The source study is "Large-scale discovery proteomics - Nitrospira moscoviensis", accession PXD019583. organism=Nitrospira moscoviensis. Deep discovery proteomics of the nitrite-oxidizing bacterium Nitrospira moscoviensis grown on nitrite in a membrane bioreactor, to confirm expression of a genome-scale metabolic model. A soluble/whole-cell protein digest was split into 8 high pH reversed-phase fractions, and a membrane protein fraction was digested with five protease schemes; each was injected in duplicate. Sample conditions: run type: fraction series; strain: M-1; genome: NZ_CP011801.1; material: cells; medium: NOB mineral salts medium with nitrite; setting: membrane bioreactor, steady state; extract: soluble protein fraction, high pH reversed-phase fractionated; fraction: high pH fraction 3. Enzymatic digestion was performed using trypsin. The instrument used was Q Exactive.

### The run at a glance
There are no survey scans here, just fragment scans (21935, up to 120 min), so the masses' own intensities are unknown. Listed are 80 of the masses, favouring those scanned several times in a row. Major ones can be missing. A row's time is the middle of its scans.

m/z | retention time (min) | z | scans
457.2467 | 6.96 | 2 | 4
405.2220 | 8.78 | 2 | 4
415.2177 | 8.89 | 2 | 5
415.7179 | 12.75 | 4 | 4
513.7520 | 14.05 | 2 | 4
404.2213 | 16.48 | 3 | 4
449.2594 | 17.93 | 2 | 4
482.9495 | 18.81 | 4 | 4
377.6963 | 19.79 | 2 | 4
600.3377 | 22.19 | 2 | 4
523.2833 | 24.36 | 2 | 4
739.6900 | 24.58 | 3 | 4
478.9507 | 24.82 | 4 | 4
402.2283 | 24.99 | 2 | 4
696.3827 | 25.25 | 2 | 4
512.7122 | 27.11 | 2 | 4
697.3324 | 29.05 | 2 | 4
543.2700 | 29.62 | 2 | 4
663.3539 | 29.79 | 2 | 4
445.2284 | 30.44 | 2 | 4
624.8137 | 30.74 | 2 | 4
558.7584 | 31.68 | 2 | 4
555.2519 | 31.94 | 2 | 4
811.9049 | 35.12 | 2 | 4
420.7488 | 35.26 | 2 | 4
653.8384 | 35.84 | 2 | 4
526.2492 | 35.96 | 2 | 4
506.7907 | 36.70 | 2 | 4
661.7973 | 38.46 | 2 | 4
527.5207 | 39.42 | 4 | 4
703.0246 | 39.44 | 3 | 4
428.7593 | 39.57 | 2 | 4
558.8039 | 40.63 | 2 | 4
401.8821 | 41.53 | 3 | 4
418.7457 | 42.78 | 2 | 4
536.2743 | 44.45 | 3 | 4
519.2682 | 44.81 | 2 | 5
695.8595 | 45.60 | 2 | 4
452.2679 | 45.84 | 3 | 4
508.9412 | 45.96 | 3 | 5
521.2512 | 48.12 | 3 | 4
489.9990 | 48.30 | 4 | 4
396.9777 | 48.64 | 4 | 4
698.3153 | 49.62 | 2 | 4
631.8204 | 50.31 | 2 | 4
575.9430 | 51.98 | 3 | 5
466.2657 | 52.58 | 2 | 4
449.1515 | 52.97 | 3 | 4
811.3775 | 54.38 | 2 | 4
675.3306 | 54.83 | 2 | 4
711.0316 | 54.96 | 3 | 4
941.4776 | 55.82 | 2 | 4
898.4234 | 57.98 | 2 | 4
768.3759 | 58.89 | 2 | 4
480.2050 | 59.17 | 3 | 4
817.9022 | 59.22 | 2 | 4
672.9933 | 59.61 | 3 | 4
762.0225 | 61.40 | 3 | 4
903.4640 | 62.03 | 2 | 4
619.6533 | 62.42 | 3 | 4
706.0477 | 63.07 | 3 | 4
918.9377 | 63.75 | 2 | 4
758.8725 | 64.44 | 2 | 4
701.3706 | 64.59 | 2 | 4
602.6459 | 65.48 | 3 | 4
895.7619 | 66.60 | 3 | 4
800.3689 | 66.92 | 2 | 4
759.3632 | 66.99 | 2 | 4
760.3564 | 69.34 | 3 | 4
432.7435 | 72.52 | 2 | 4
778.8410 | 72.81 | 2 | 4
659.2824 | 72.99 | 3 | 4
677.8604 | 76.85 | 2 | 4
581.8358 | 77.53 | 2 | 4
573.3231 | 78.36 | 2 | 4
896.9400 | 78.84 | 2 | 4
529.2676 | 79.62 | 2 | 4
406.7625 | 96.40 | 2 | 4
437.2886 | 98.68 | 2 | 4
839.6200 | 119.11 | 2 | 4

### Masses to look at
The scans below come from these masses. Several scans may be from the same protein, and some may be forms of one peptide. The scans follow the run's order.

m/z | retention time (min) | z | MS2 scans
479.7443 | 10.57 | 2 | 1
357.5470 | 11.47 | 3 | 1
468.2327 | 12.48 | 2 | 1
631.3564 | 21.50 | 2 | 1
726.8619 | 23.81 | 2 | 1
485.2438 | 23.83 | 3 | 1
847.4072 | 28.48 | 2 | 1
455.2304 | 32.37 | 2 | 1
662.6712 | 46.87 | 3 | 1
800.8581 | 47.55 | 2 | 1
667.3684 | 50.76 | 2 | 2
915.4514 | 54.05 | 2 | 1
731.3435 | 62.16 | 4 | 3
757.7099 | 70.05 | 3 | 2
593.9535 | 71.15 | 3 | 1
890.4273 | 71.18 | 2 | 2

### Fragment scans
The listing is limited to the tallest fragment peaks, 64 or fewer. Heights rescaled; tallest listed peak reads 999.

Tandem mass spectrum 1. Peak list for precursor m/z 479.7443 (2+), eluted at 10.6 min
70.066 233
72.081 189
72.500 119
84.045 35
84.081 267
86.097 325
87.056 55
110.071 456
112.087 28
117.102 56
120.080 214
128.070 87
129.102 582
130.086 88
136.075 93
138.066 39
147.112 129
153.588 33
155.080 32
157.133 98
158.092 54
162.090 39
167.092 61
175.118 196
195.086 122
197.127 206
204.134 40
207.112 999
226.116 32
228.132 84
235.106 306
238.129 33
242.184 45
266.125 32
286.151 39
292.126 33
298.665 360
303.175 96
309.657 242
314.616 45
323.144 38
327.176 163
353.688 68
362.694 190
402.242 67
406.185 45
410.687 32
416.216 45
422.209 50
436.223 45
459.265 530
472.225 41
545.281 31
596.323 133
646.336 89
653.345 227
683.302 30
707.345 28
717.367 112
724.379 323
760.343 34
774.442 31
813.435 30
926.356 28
Marked peaks: 175.118 (y1 +R), 303.175 (y3 +GA), 402.242 (y4 +V), 459.265 (y5 +G), 596.323 (y6 +H), 298.665 (y6++), 653.345 (y7 +G), 327.176 (y7++), 724.379 (y8 +A), 362.694 (y8++), 436.223 (y9++ +F), 235.106 (b2 +SF), 158.092 (y1-NH3), 286.151 (y3-NH3), 207.112 (a2), 167.092 (internal-GH-CO), 195.086 (internal-GH), 228.132 (internal-VGA), 266.125 (internal-AGH), 323.144 (internal-AGHG), 72.081 (immonium V), 110.071 (immonium H), 112.087 (immonium R-NH3), 120.080 (immonium F)
Match: SFAGHGVGAR (0.99)
Protein: Putative HTH-type transcriptional regulator, rrf2 family (NITMOv2_0333, A0A0K2G719)

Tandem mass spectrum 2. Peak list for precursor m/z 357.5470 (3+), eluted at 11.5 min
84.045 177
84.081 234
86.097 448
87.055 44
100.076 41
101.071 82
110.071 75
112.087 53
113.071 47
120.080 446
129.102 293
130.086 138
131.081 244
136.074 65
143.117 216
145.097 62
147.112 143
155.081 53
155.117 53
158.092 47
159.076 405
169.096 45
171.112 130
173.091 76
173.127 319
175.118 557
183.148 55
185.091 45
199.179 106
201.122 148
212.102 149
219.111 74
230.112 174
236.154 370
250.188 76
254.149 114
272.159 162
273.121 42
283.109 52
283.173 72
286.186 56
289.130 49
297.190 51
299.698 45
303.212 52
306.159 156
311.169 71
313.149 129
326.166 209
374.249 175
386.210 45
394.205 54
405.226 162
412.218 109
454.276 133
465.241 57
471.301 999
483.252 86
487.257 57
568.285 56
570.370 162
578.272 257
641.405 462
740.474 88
Marked peaks: 175.118 (y1 +R), 303.212 (y2 +K), 374.249 (y3 +A), 471.301 (y4 +P), 236.154 (y4++), 570.370 (y5 +V), 641.405 (y6 +A), 740.474 (y7 +V), 159.076 (b2 +TG), 230.112 (b3 +A), 158.092 (y1-NH3), 286.186 (y2-NH3), 454.276 (y4-NH3), 212.102 (b3-H2O), 313.149 (b4-H2O), 412.218 (b5-H2O), 483.252 (b6-H2O), 131.081 (a2), 143.117 (internal-VA-CO), 145.097 (internal-AT-CO), 155.081 (internal-AT-H2O), 169.096 (internal-PA), 171.112 (internal-VA), 173.091 (internal-AT), 173.127 (internal-TV-CO), 201.122 (internal-TV), 254.149 (internal-ATV-H2O), 272.159 (internal-ATV), 297.190 (internal-PAK), 84.081 (immonium K-NH3), 112.087 (immonium R-NH3)
Match: TGATVAVPAKR (0.99)
Protein: Integration host factor (IHF), DNA-binding protein, beta subunit (ihfB, A0A0K2G866)

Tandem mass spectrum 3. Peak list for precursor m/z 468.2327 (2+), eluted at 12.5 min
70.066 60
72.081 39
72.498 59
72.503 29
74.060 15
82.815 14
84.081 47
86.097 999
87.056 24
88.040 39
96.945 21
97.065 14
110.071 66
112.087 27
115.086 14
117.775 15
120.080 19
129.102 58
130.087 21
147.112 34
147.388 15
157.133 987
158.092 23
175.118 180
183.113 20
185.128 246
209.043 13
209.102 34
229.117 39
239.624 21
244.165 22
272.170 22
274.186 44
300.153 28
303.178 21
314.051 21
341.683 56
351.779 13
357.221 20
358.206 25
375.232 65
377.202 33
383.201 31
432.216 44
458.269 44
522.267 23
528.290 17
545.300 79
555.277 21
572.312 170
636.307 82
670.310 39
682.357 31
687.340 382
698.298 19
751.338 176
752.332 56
Marked peaks: -
Match: not identified

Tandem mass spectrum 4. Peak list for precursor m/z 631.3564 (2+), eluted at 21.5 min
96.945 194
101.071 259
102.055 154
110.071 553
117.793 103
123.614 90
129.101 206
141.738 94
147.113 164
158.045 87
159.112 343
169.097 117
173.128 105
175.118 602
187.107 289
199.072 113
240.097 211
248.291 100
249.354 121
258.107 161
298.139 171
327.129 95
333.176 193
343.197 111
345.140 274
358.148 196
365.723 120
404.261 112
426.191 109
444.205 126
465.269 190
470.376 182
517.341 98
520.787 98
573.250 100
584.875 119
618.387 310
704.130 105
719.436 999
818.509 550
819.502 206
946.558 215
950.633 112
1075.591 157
Marked peaks: 175.118 (y1 +R), 404.261 (y3 +TK), 517.341 (y4 +L), 618.387 (y5 +T), 719.436 (y6 +T), 818.509 (y7 +V), 946.558 (y8 +Q), 1075.591 (y9 +E), 187.107 (b2 +VS), 444.205 (b4 +EQ), 465.269 (y8-NH3++), 169.097 (b2-H2O), 298.139 (b3-H2O), 426.191 (b4-H2O), 159.112 (a2), 240.097 (internal-EQ-H2O), 258.107 (internal-EQ), 327.129 (internal-SEQ-H2O), 345.140 (internal-SEQ), 101.071 (immonium Q), 102.055 (immonium E)
Match: VSEQVTTLTKR (0.99)
Protein: Integration host factor (IHF), DNA-binding protein, beta subunit (ihfB, A0A0K2G866)

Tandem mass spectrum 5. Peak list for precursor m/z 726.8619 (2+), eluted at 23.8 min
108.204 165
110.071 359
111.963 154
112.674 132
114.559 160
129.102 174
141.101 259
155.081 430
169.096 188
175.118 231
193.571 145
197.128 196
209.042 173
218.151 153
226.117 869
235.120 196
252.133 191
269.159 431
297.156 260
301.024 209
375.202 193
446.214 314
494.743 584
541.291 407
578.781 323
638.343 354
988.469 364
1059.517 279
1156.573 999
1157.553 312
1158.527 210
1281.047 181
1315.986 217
Marked peaks: 175.118 (y1 +R), 446.214 (y7++), 988.469 (y8 +P), 494.743 (y8++), 1059.517 (y9 +A), 1156.573 (y10 +P), 578.781 (y10++), 155.081 (b2 +GP), 226.117 (b3 +A), 297.156 (b4 +A), 269.159 (a4), 141.101 (internal-PA-CO), 169.096 (internal-PA), 110.071 (immonium H)
Match: GPAAPAPHETVYSR (0.99)
Protein: Cytochrome ubiquinol oxidase subunit I (NITMOv2_3650, A0A0K2GHF2)

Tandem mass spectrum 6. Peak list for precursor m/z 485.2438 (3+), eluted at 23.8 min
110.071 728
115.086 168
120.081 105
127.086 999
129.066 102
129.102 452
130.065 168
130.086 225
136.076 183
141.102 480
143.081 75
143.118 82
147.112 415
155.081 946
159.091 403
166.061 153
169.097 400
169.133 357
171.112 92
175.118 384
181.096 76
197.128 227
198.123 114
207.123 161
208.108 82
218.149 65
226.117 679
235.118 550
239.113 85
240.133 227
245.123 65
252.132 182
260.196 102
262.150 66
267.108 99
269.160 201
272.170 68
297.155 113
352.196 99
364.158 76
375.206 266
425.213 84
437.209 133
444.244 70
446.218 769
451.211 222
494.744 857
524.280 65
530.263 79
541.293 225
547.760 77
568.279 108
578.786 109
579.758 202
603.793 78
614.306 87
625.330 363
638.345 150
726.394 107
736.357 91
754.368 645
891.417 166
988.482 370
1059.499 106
Marked peaks: 175.118 (y1 +R), 262.150 (y2 +S), 425.213 (y3 +Y), 524.280 (y4 +V), 625.330 (y5 +T), 754.368 (y6 +E), 446.218 (y7++ +H), 988.482 (y8 +P), 494.744 (y8++), 530.263 (y9++ +A), 578.786 (y10++ +P), 614.306 (y11++ +A), 155.081 (b2 +GP), 226.117 (b3 +A), 297.155 (b4 +A), 245.123 (y2-NH3), 736.357 (y6-H2O), 437.209 (y7-H2O++), 208.108 (b3-H2O), 127.086 (a2), 198.123 (a3), 269.160 (a4), 115.086 (internal-AA-CO), 141.102 (internal-PA-CO), 143.081 (internal-AA), 169.097 (internal-PA), 207.123 (internal-PH-CO), 235.118 (internal-PH), 239.113 (internal-HE-CO), 240.133 (internal-PAA), 267.108 (internal-HE), 364.158 (internal-PHE), 110.071 (immonium H), 136.076 (immonium Y)
Match: GPAAPAPHETVYSR at M+1 (0.99)
Protein: Cytochrome ubiquinol oxidase subunit I (NITMOv2_3650, A0A0K2GHF2)

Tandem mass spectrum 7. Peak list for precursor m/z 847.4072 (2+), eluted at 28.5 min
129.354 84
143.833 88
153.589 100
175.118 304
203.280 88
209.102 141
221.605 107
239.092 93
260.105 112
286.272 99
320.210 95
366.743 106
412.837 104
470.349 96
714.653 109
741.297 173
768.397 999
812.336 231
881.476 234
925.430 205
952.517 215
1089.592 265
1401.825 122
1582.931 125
Marked peaks: -
Match: no reliable match

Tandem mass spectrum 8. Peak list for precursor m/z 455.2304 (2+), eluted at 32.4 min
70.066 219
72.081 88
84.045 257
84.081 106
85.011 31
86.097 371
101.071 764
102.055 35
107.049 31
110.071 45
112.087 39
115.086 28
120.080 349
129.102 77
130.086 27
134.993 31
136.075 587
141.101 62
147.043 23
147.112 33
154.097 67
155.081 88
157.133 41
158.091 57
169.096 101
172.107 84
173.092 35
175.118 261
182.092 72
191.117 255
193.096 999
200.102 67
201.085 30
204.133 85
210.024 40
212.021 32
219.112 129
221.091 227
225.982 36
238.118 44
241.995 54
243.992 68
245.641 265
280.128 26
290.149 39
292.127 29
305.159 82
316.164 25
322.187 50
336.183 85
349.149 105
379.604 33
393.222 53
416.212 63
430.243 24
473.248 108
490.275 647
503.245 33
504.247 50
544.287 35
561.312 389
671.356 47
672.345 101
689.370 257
Marked peaks: 175.118 (y1 +R), 322.187 (y2 +F), 393.222 (y3 +A), 490.275 (y4 +P), 245.641 (y4++), 561.312 (y5 +A), 689.370 (y6 +Q), 221.091 (b2 +GY), 349.149 (b3 +Q), 158.091 (y1-NH3), 305.159 (y2-NH3), 473.248 (y4-NH3), 544.287 (y5-NH3), 672.345 (y6-NH3), 193.096 (a2), 141.101 (internal-AP-CO), 169.096 (internal-AP), 172.107 (internal-QA-CO), 191.117 (internal-AF-CO), 200.102 (internal-QA), 219.112 (internal-AF), 292.127 (internal-YQ), 316.164 (internal-PAF), 70.066 (immonium P), 84.045 (immonium Q-NH3), 101.071 (immonium Q), 112.087 (immonium R-NH3), 120.080 (immonium F), 136.075 (immonium Y)
Match: GYQAPAFR (0.99)
Protein: Putative Small-conductance mechanosensitive channel MscS (NITMOv2_2519, A0A0K2GEC1)

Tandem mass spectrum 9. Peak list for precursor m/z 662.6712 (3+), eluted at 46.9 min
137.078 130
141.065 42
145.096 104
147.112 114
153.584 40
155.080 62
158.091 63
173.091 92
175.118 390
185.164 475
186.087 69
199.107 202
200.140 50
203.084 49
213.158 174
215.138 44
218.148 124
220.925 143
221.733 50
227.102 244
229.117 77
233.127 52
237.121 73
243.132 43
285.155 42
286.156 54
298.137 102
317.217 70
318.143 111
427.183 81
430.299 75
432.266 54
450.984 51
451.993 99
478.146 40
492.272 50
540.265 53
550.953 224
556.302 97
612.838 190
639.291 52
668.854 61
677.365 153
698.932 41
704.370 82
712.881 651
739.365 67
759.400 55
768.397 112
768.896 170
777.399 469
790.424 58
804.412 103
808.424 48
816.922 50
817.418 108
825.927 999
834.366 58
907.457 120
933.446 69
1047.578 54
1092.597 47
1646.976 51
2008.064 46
Marked peaks: 175.118 (y1 +R), 432.266 (y3 +TR), 492.272 (y8++), 556.302 (y9++ +Q), 612.838 (y10++ +L), 677.365 (y11++ +E), 712.881 (y12++ +A), 777.399 (y13++ +E), 825.927 (y14++ +P), 550.953 (y14+++), 907.457 (y15++ +Y), 173.091 (b2 +AT), 158.091 (y1-NH3), 668.854 (y11-NH3++), 704.370 (y12-NH3++), 768.397 (y13-H2O++), 768.896 (y13-NH3++), 816.922 (y14-H2O++), 817.418 (y14-NH3++), 155.080 (b2-H2O), 318.143 (b3-H2O), 145.096 (a2), 199.107 (internal-PE-CO), 215.138 (internal-LT), 227.102 (internal-PE), 243.132 (internal-EL), 298.137 (internal-PEA), 427.183 (internal-PEAE), 540.265 (internal-PEAEL)
Match: ATYPEAELQAHLTETRR (0.99)
Protein: Uncharacterized protein (NITMOv2_2063, A0A0K2GC07)

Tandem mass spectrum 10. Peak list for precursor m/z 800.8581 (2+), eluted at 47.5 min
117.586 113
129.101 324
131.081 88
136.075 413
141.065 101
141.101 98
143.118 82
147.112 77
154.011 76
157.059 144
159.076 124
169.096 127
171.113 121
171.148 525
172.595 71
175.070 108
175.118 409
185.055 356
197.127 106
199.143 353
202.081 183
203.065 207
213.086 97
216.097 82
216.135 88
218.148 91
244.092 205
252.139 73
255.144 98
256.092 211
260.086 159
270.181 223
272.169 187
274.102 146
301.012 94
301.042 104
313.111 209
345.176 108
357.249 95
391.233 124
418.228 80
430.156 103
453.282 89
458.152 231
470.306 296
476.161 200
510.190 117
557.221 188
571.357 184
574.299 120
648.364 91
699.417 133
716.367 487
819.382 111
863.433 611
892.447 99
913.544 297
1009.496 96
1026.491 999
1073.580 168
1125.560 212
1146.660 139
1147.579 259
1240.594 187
Marked peaks: 175.118 (y1 +R), 272.169 (y2 +P), 716.367 (y7), 863.433 (y8 +F), 1026.491 (y9 +Y), 1125.560 (y10 +V), 1240.594 (y11 +D), 203.065 (b2 +SD), 260.086 (b3 +G), 476.161 (b5 +TD), 255.144 (y2-NH3), 185.055 (b2-H2O), 458.152 (b5-H2O), 557.221 (b6-H2O), 175.070 (a2), 131.081 (internal-GT-CO), 141.065 (internal-GT-H2O), 159.076 (internal-GT), 256.092 (internal-DGT-H2O), 274.102 (internal-DGT), 136.075 (immonium Y)
Match: SDGTDVYFGTQGTPR (0.99)
Protein: Cytochrome ubiquinol oxidase subunit I (NITMOv2_3650, A0A0K2GHF2)

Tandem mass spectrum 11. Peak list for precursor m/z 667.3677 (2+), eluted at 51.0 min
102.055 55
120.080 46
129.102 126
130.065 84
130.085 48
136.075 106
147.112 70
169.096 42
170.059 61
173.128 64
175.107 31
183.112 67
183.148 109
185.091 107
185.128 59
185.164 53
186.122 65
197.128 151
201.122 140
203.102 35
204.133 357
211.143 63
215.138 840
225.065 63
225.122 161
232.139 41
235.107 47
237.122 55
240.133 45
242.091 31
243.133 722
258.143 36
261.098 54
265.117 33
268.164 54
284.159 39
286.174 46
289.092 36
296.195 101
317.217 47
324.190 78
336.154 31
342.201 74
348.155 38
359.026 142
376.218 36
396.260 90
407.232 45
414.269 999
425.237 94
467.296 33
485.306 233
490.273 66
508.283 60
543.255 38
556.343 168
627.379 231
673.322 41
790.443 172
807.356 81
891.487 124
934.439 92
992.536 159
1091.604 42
Marked peaks: 147.112 (y1 +K), 204.133 (y2 +G), 317.217 (y3 +I), 414.269 (y4 +P), 485.306 (y5 +A), 556.343 (y6 +A), 627.379 (y7 +A), 790.443 (y8 +Y), 891.487 (y9 +T), 992.536 (y10 +T), 1091.604 (y11 +V), 243.133 (b2 +EL), 342.201 (b3 +V), 129.102 (y1-H2O), 130.085 (y1-NH3), 186.122 (y2-H2O), 396.260 (y4-H2O), 225.122 (b2-H2O), 324.190 (b3-H2O), 425.237 (b4-H2O), 102.055 (a1), 215.138 (a2), 169.096 (internal-AP), 173.128 (internal-VT-CO), 175.107 (internal-TT-CO), 183.112 (internal-VT-H2O), 183.148 (internal-PI-CO), 185.091 (internal-TT-H2O), 201.122 (internal-VT), 203.102 (internal-TT), 211.143 (internal-PI), 235.107 (internal-YA), 237.122 (internal-TY-CO), 240.133 (internal-AAP), 265.117 (internal-TY), 268.164 (internal-PIG), 336.154 (internal-TYA), 136.075 (immonium Y)
Match: ELVTTYAAAPIGK (0.99)
Protein: Gamma-glutamylcyclotransferase (NITMOv2_1740, A0A0K2GB37)

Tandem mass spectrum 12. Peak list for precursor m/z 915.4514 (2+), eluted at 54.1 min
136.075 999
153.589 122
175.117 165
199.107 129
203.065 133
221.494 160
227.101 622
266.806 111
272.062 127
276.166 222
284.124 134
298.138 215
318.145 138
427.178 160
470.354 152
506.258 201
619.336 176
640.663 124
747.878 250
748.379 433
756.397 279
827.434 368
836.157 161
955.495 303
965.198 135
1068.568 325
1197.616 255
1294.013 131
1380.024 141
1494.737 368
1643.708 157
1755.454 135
Compared with scan 9, this peptide measures about 156.10 Da lighter. The peaks in common include that scan's y1. Moved by the same mass, divided by the ion's charge: scan 9's y3 to 276.166 (y2 here), y14++ to 747.878 (y13++ here).
Marked peaks: 175.117 (y1 +R), 276.166 (y2 +T), 506.258 (y4 +TE), 619.336 (y5 +L), 756.397 (y6 +H), 827.434 (y7 +A), 955.495 (y8 +Q), 1068.568 (y9 +L), 1197.616 (y10 +E), 1494.737 (y13 +PEA), 747.878 (y13++), 318.145 (b3-H2O), 199.107 (internal-PE-CO), 227.101 (internal-PE), 298.138 (internal-PEA), 427.178 (internal-PEAE), 136.075 (immonium Y), 748.379 (y13++ isotope)
Match: ATYPEAELQAHLTETR (0.99)
Protein: Uncharacterized protein (NITMOv2_2063, A0A0K2GC07)

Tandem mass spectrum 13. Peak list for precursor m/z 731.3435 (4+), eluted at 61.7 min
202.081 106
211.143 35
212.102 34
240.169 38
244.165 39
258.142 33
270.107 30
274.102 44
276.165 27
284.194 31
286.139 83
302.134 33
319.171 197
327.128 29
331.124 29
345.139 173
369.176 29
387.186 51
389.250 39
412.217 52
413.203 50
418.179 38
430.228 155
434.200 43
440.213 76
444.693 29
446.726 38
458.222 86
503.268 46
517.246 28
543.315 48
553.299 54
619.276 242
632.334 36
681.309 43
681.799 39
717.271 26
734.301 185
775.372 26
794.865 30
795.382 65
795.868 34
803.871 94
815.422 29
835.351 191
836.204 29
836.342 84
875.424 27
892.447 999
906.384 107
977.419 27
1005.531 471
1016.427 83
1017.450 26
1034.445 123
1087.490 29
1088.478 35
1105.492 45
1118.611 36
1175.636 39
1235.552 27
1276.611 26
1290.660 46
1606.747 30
Marked peaks: -
Match: no peptide assigned
Some peaks fit a peptide that may have been co-isolated: ATDGILPYQDITR, charge 2, m/z 731.88; its peaks: 276.165 (y2), 345.139 (b4), 389.250 (y3), 458.222 (b5), 632.334 (y5), 892.447 (y7), 1005.531 (y8), 1175.636 (y10), 1290.660 (y11)

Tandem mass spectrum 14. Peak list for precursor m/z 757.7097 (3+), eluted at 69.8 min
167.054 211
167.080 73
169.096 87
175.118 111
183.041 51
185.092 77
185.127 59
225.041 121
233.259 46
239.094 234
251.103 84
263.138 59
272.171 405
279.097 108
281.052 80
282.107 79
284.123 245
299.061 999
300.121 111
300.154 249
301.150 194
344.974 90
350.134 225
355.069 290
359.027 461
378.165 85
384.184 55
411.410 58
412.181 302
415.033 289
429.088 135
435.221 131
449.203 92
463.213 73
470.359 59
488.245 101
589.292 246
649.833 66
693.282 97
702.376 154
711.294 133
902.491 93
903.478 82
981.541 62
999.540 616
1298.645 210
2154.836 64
Marked peaks: 175.118 (y1 +R), 272.171 (y2 +P), 488.245 (y4 +SE), 589.292 (y5 +T), 702.376 (y6 +L), 902.491 (y8 +SL), 999.540 (y9 +P), 1298.645 (y12 +PSD), 649.833 (y12++), 185.127 (b2 +IA), 300.154 (b3 +D), 463.213 (b4 +Y), 384.184 (y3-NH3), 981.541 (y9-H2O), 435.221 (a4), 282.107 (internal-PSD-H2O), 284.123 (internal-PAD), 300.121 (internal-PSD), 350.134 (internal-ADY), 378.165 (internal-DYV), 412.181 (internal-PADQ), 449.203 (internal-ADYV)
Match: IADYVPADQPSDPSLLTSEPR (0.99)
Protein: TPM domain-containing protein (NITMOv2_3680, A0A0K2GHH3)

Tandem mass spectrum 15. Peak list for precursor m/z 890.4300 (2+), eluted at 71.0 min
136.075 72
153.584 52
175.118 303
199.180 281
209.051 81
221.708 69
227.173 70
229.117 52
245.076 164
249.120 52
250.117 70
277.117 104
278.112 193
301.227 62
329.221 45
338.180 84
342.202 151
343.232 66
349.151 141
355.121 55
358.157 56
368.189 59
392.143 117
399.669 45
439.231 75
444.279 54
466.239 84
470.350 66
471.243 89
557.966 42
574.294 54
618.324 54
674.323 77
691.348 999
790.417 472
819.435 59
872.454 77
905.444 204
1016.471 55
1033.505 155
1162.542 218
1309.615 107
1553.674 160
Marked peaks: 175.118 (y1 +R), 338.180 (y2 +Y), 466.239 (y4 +GA), 691.348 (y6 +PQ), 790.417 (y7 +V), 905.444 (y8 +D), 1033.505 (y9 +Q), 1162.542 (y10 +E), 1309.615 (y11 +F), 1553.674 (y13 +DE), 227.173 (b2 +IL), 342.202 (b3 +D), 471.243 (b4 +E), 674.323 (y6-NH3), 1016.471 (y9-NH3), 199.180 (a2), 229.117 (internal-LD), 245.076 (internal-DE), 249.120 (internal-EF-CO), 277.117 (internal-EF), 358.157 (internal-LDE), 392.143 (internal-DEF), 136.075 (immonium Y)
Match: ILDEFEQDVPQGAYR (0.99)
Protein: Gamma-glutamylcyclotransferase (NITMOv2_1740, A0A0K2GB37)

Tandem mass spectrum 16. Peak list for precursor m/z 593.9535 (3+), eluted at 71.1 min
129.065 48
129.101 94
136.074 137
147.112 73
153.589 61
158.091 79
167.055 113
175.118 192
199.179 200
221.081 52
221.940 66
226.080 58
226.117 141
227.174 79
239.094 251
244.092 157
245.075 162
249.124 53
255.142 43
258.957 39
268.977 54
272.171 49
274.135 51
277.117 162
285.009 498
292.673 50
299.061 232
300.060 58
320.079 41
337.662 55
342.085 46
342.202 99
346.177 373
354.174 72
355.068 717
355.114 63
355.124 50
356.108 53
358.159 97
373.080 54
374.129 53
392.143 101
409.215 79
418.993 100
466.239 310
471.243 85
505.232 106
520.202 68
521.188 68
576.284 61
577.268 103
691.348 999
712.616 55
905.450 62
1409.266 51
Same neutral mass as scan 15, at another charge and at about the same time. The peaks in common include that scan's b2, b3, b4, y1, y4, y6 and y8.
Marked peaks: 175.118 (y1 +R), 409.215 (y3 +AY), 466.239 (y4 +G), 691.348 (y6 +PQ), 346.177 (y6++), 905.450 (y8 +DV), 227.174 (b2 +IL), 342.202 (b3 +D), 471.243 (b4 +E), 158.091 (y1-NH3), 577.268 (y5-NH3), 337.662 (y6-NH3++), 199.179 (a2), 354.174 (internal-PQGA), 358.159 (internal-LDE), 392.143 (internal-DEF), 520.202 (internal-FEQD), 521.188 (internal-DEFE), 136.074 (immonium Y)
Match: ILDEFEQDVPQGAYR (0.99)
Protein: Gamma-glutamylcyclotransferase (NITMOv2_1740, A0A0K2GB37)

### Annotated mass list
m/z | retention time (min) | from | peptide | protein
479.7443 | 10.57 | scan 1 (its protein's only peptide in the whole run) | SFAGHGVGAR | Putative HTH-type transcriptional regulator, rrf2 family (A0A0K2G719) (rests on one peptide)
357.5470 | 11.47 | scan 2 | TGATVAVPAKR | ihfB
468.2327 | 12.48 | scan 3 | no label | -
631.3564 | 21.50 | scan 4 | VSEQVTTLTKR | ihfB
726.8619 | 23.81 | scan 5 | GPAAPAPHETVYSR | Cytochrome ubiquinol oxidase subunit I (A0A0K2GHF2)
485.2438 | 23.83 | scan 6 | GPAAPAPHETVYSR at M+1 | Cytochrome ubiquinol oxidase subunit I (A0A0K2GHF2)
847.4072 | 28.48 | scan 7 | no label | -
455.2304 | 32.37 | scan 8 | GYQAPAFR | Putative Small-conductance mechanosensitive channel MscS (A0A0K2GEC1)
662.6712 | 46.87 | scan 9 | ATYPEAELQAHLTETRR | Uncharacterized protein (A0A0K2GC07)
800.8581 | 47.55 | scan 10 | SDGTDVYFGTQGTPR | Cytochrome ubiquinol oxidase subunit I (A0A0K2GHF2)
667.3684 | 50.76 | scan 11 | ELVTTYAAAPIGK | Gamma-glutamylcyclotransferase (A0A0K2GB37)
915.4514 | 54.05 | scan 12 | ATYPEAELQAHLTETR | Uncharacterized protein (A0A0K2GC07)
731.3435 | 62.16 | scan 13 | no label | -
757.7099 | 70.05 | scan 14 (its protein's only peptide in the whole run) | IADYVPADQPSDPSLLTSEPR | TPM domain-containing protein (A0A0K2GHH3) (rests on one peptide)
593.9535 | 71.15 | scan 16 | ILDEFEQDVPQGAYR | Gamma-glutamylcyclotransferase (A0A0K2GB37)
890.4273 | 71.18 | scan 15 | ILDEFEQDVPQGAYR | Gamma-glutamylcyclotransferase (A0A0K2GB37)

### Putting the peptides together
- Scans 2 and 4: 2 peptides of Integration host factor (IHF), DNA-binding protein, beta subunit (ihfB, A0A0K2G866). These scans cover residues 10-20 and 66-76 of its 92 residues.
- Scans 5, 6 and 10: 2 peptides of Cytochrome ubiquinol oxidase subunit I (NITMOv2_3650, A0A0K2GHF2). These scans cover residues 27-55 of its 613 residues.
- Scans 9 and 12: 2 peptides of Uncharacterized protein (NITMOv2_2063, A0A0K2GC07). These scans cover residues 36-52 of its 121 residues.
- Scans 11, 15 and 16: 2 peptides of Gamma-glutamylcyclotransferase (NITMOv2_1740, A0A0K2GB37). These scans cover residues 73-87 and 101-113 of its 147 residues.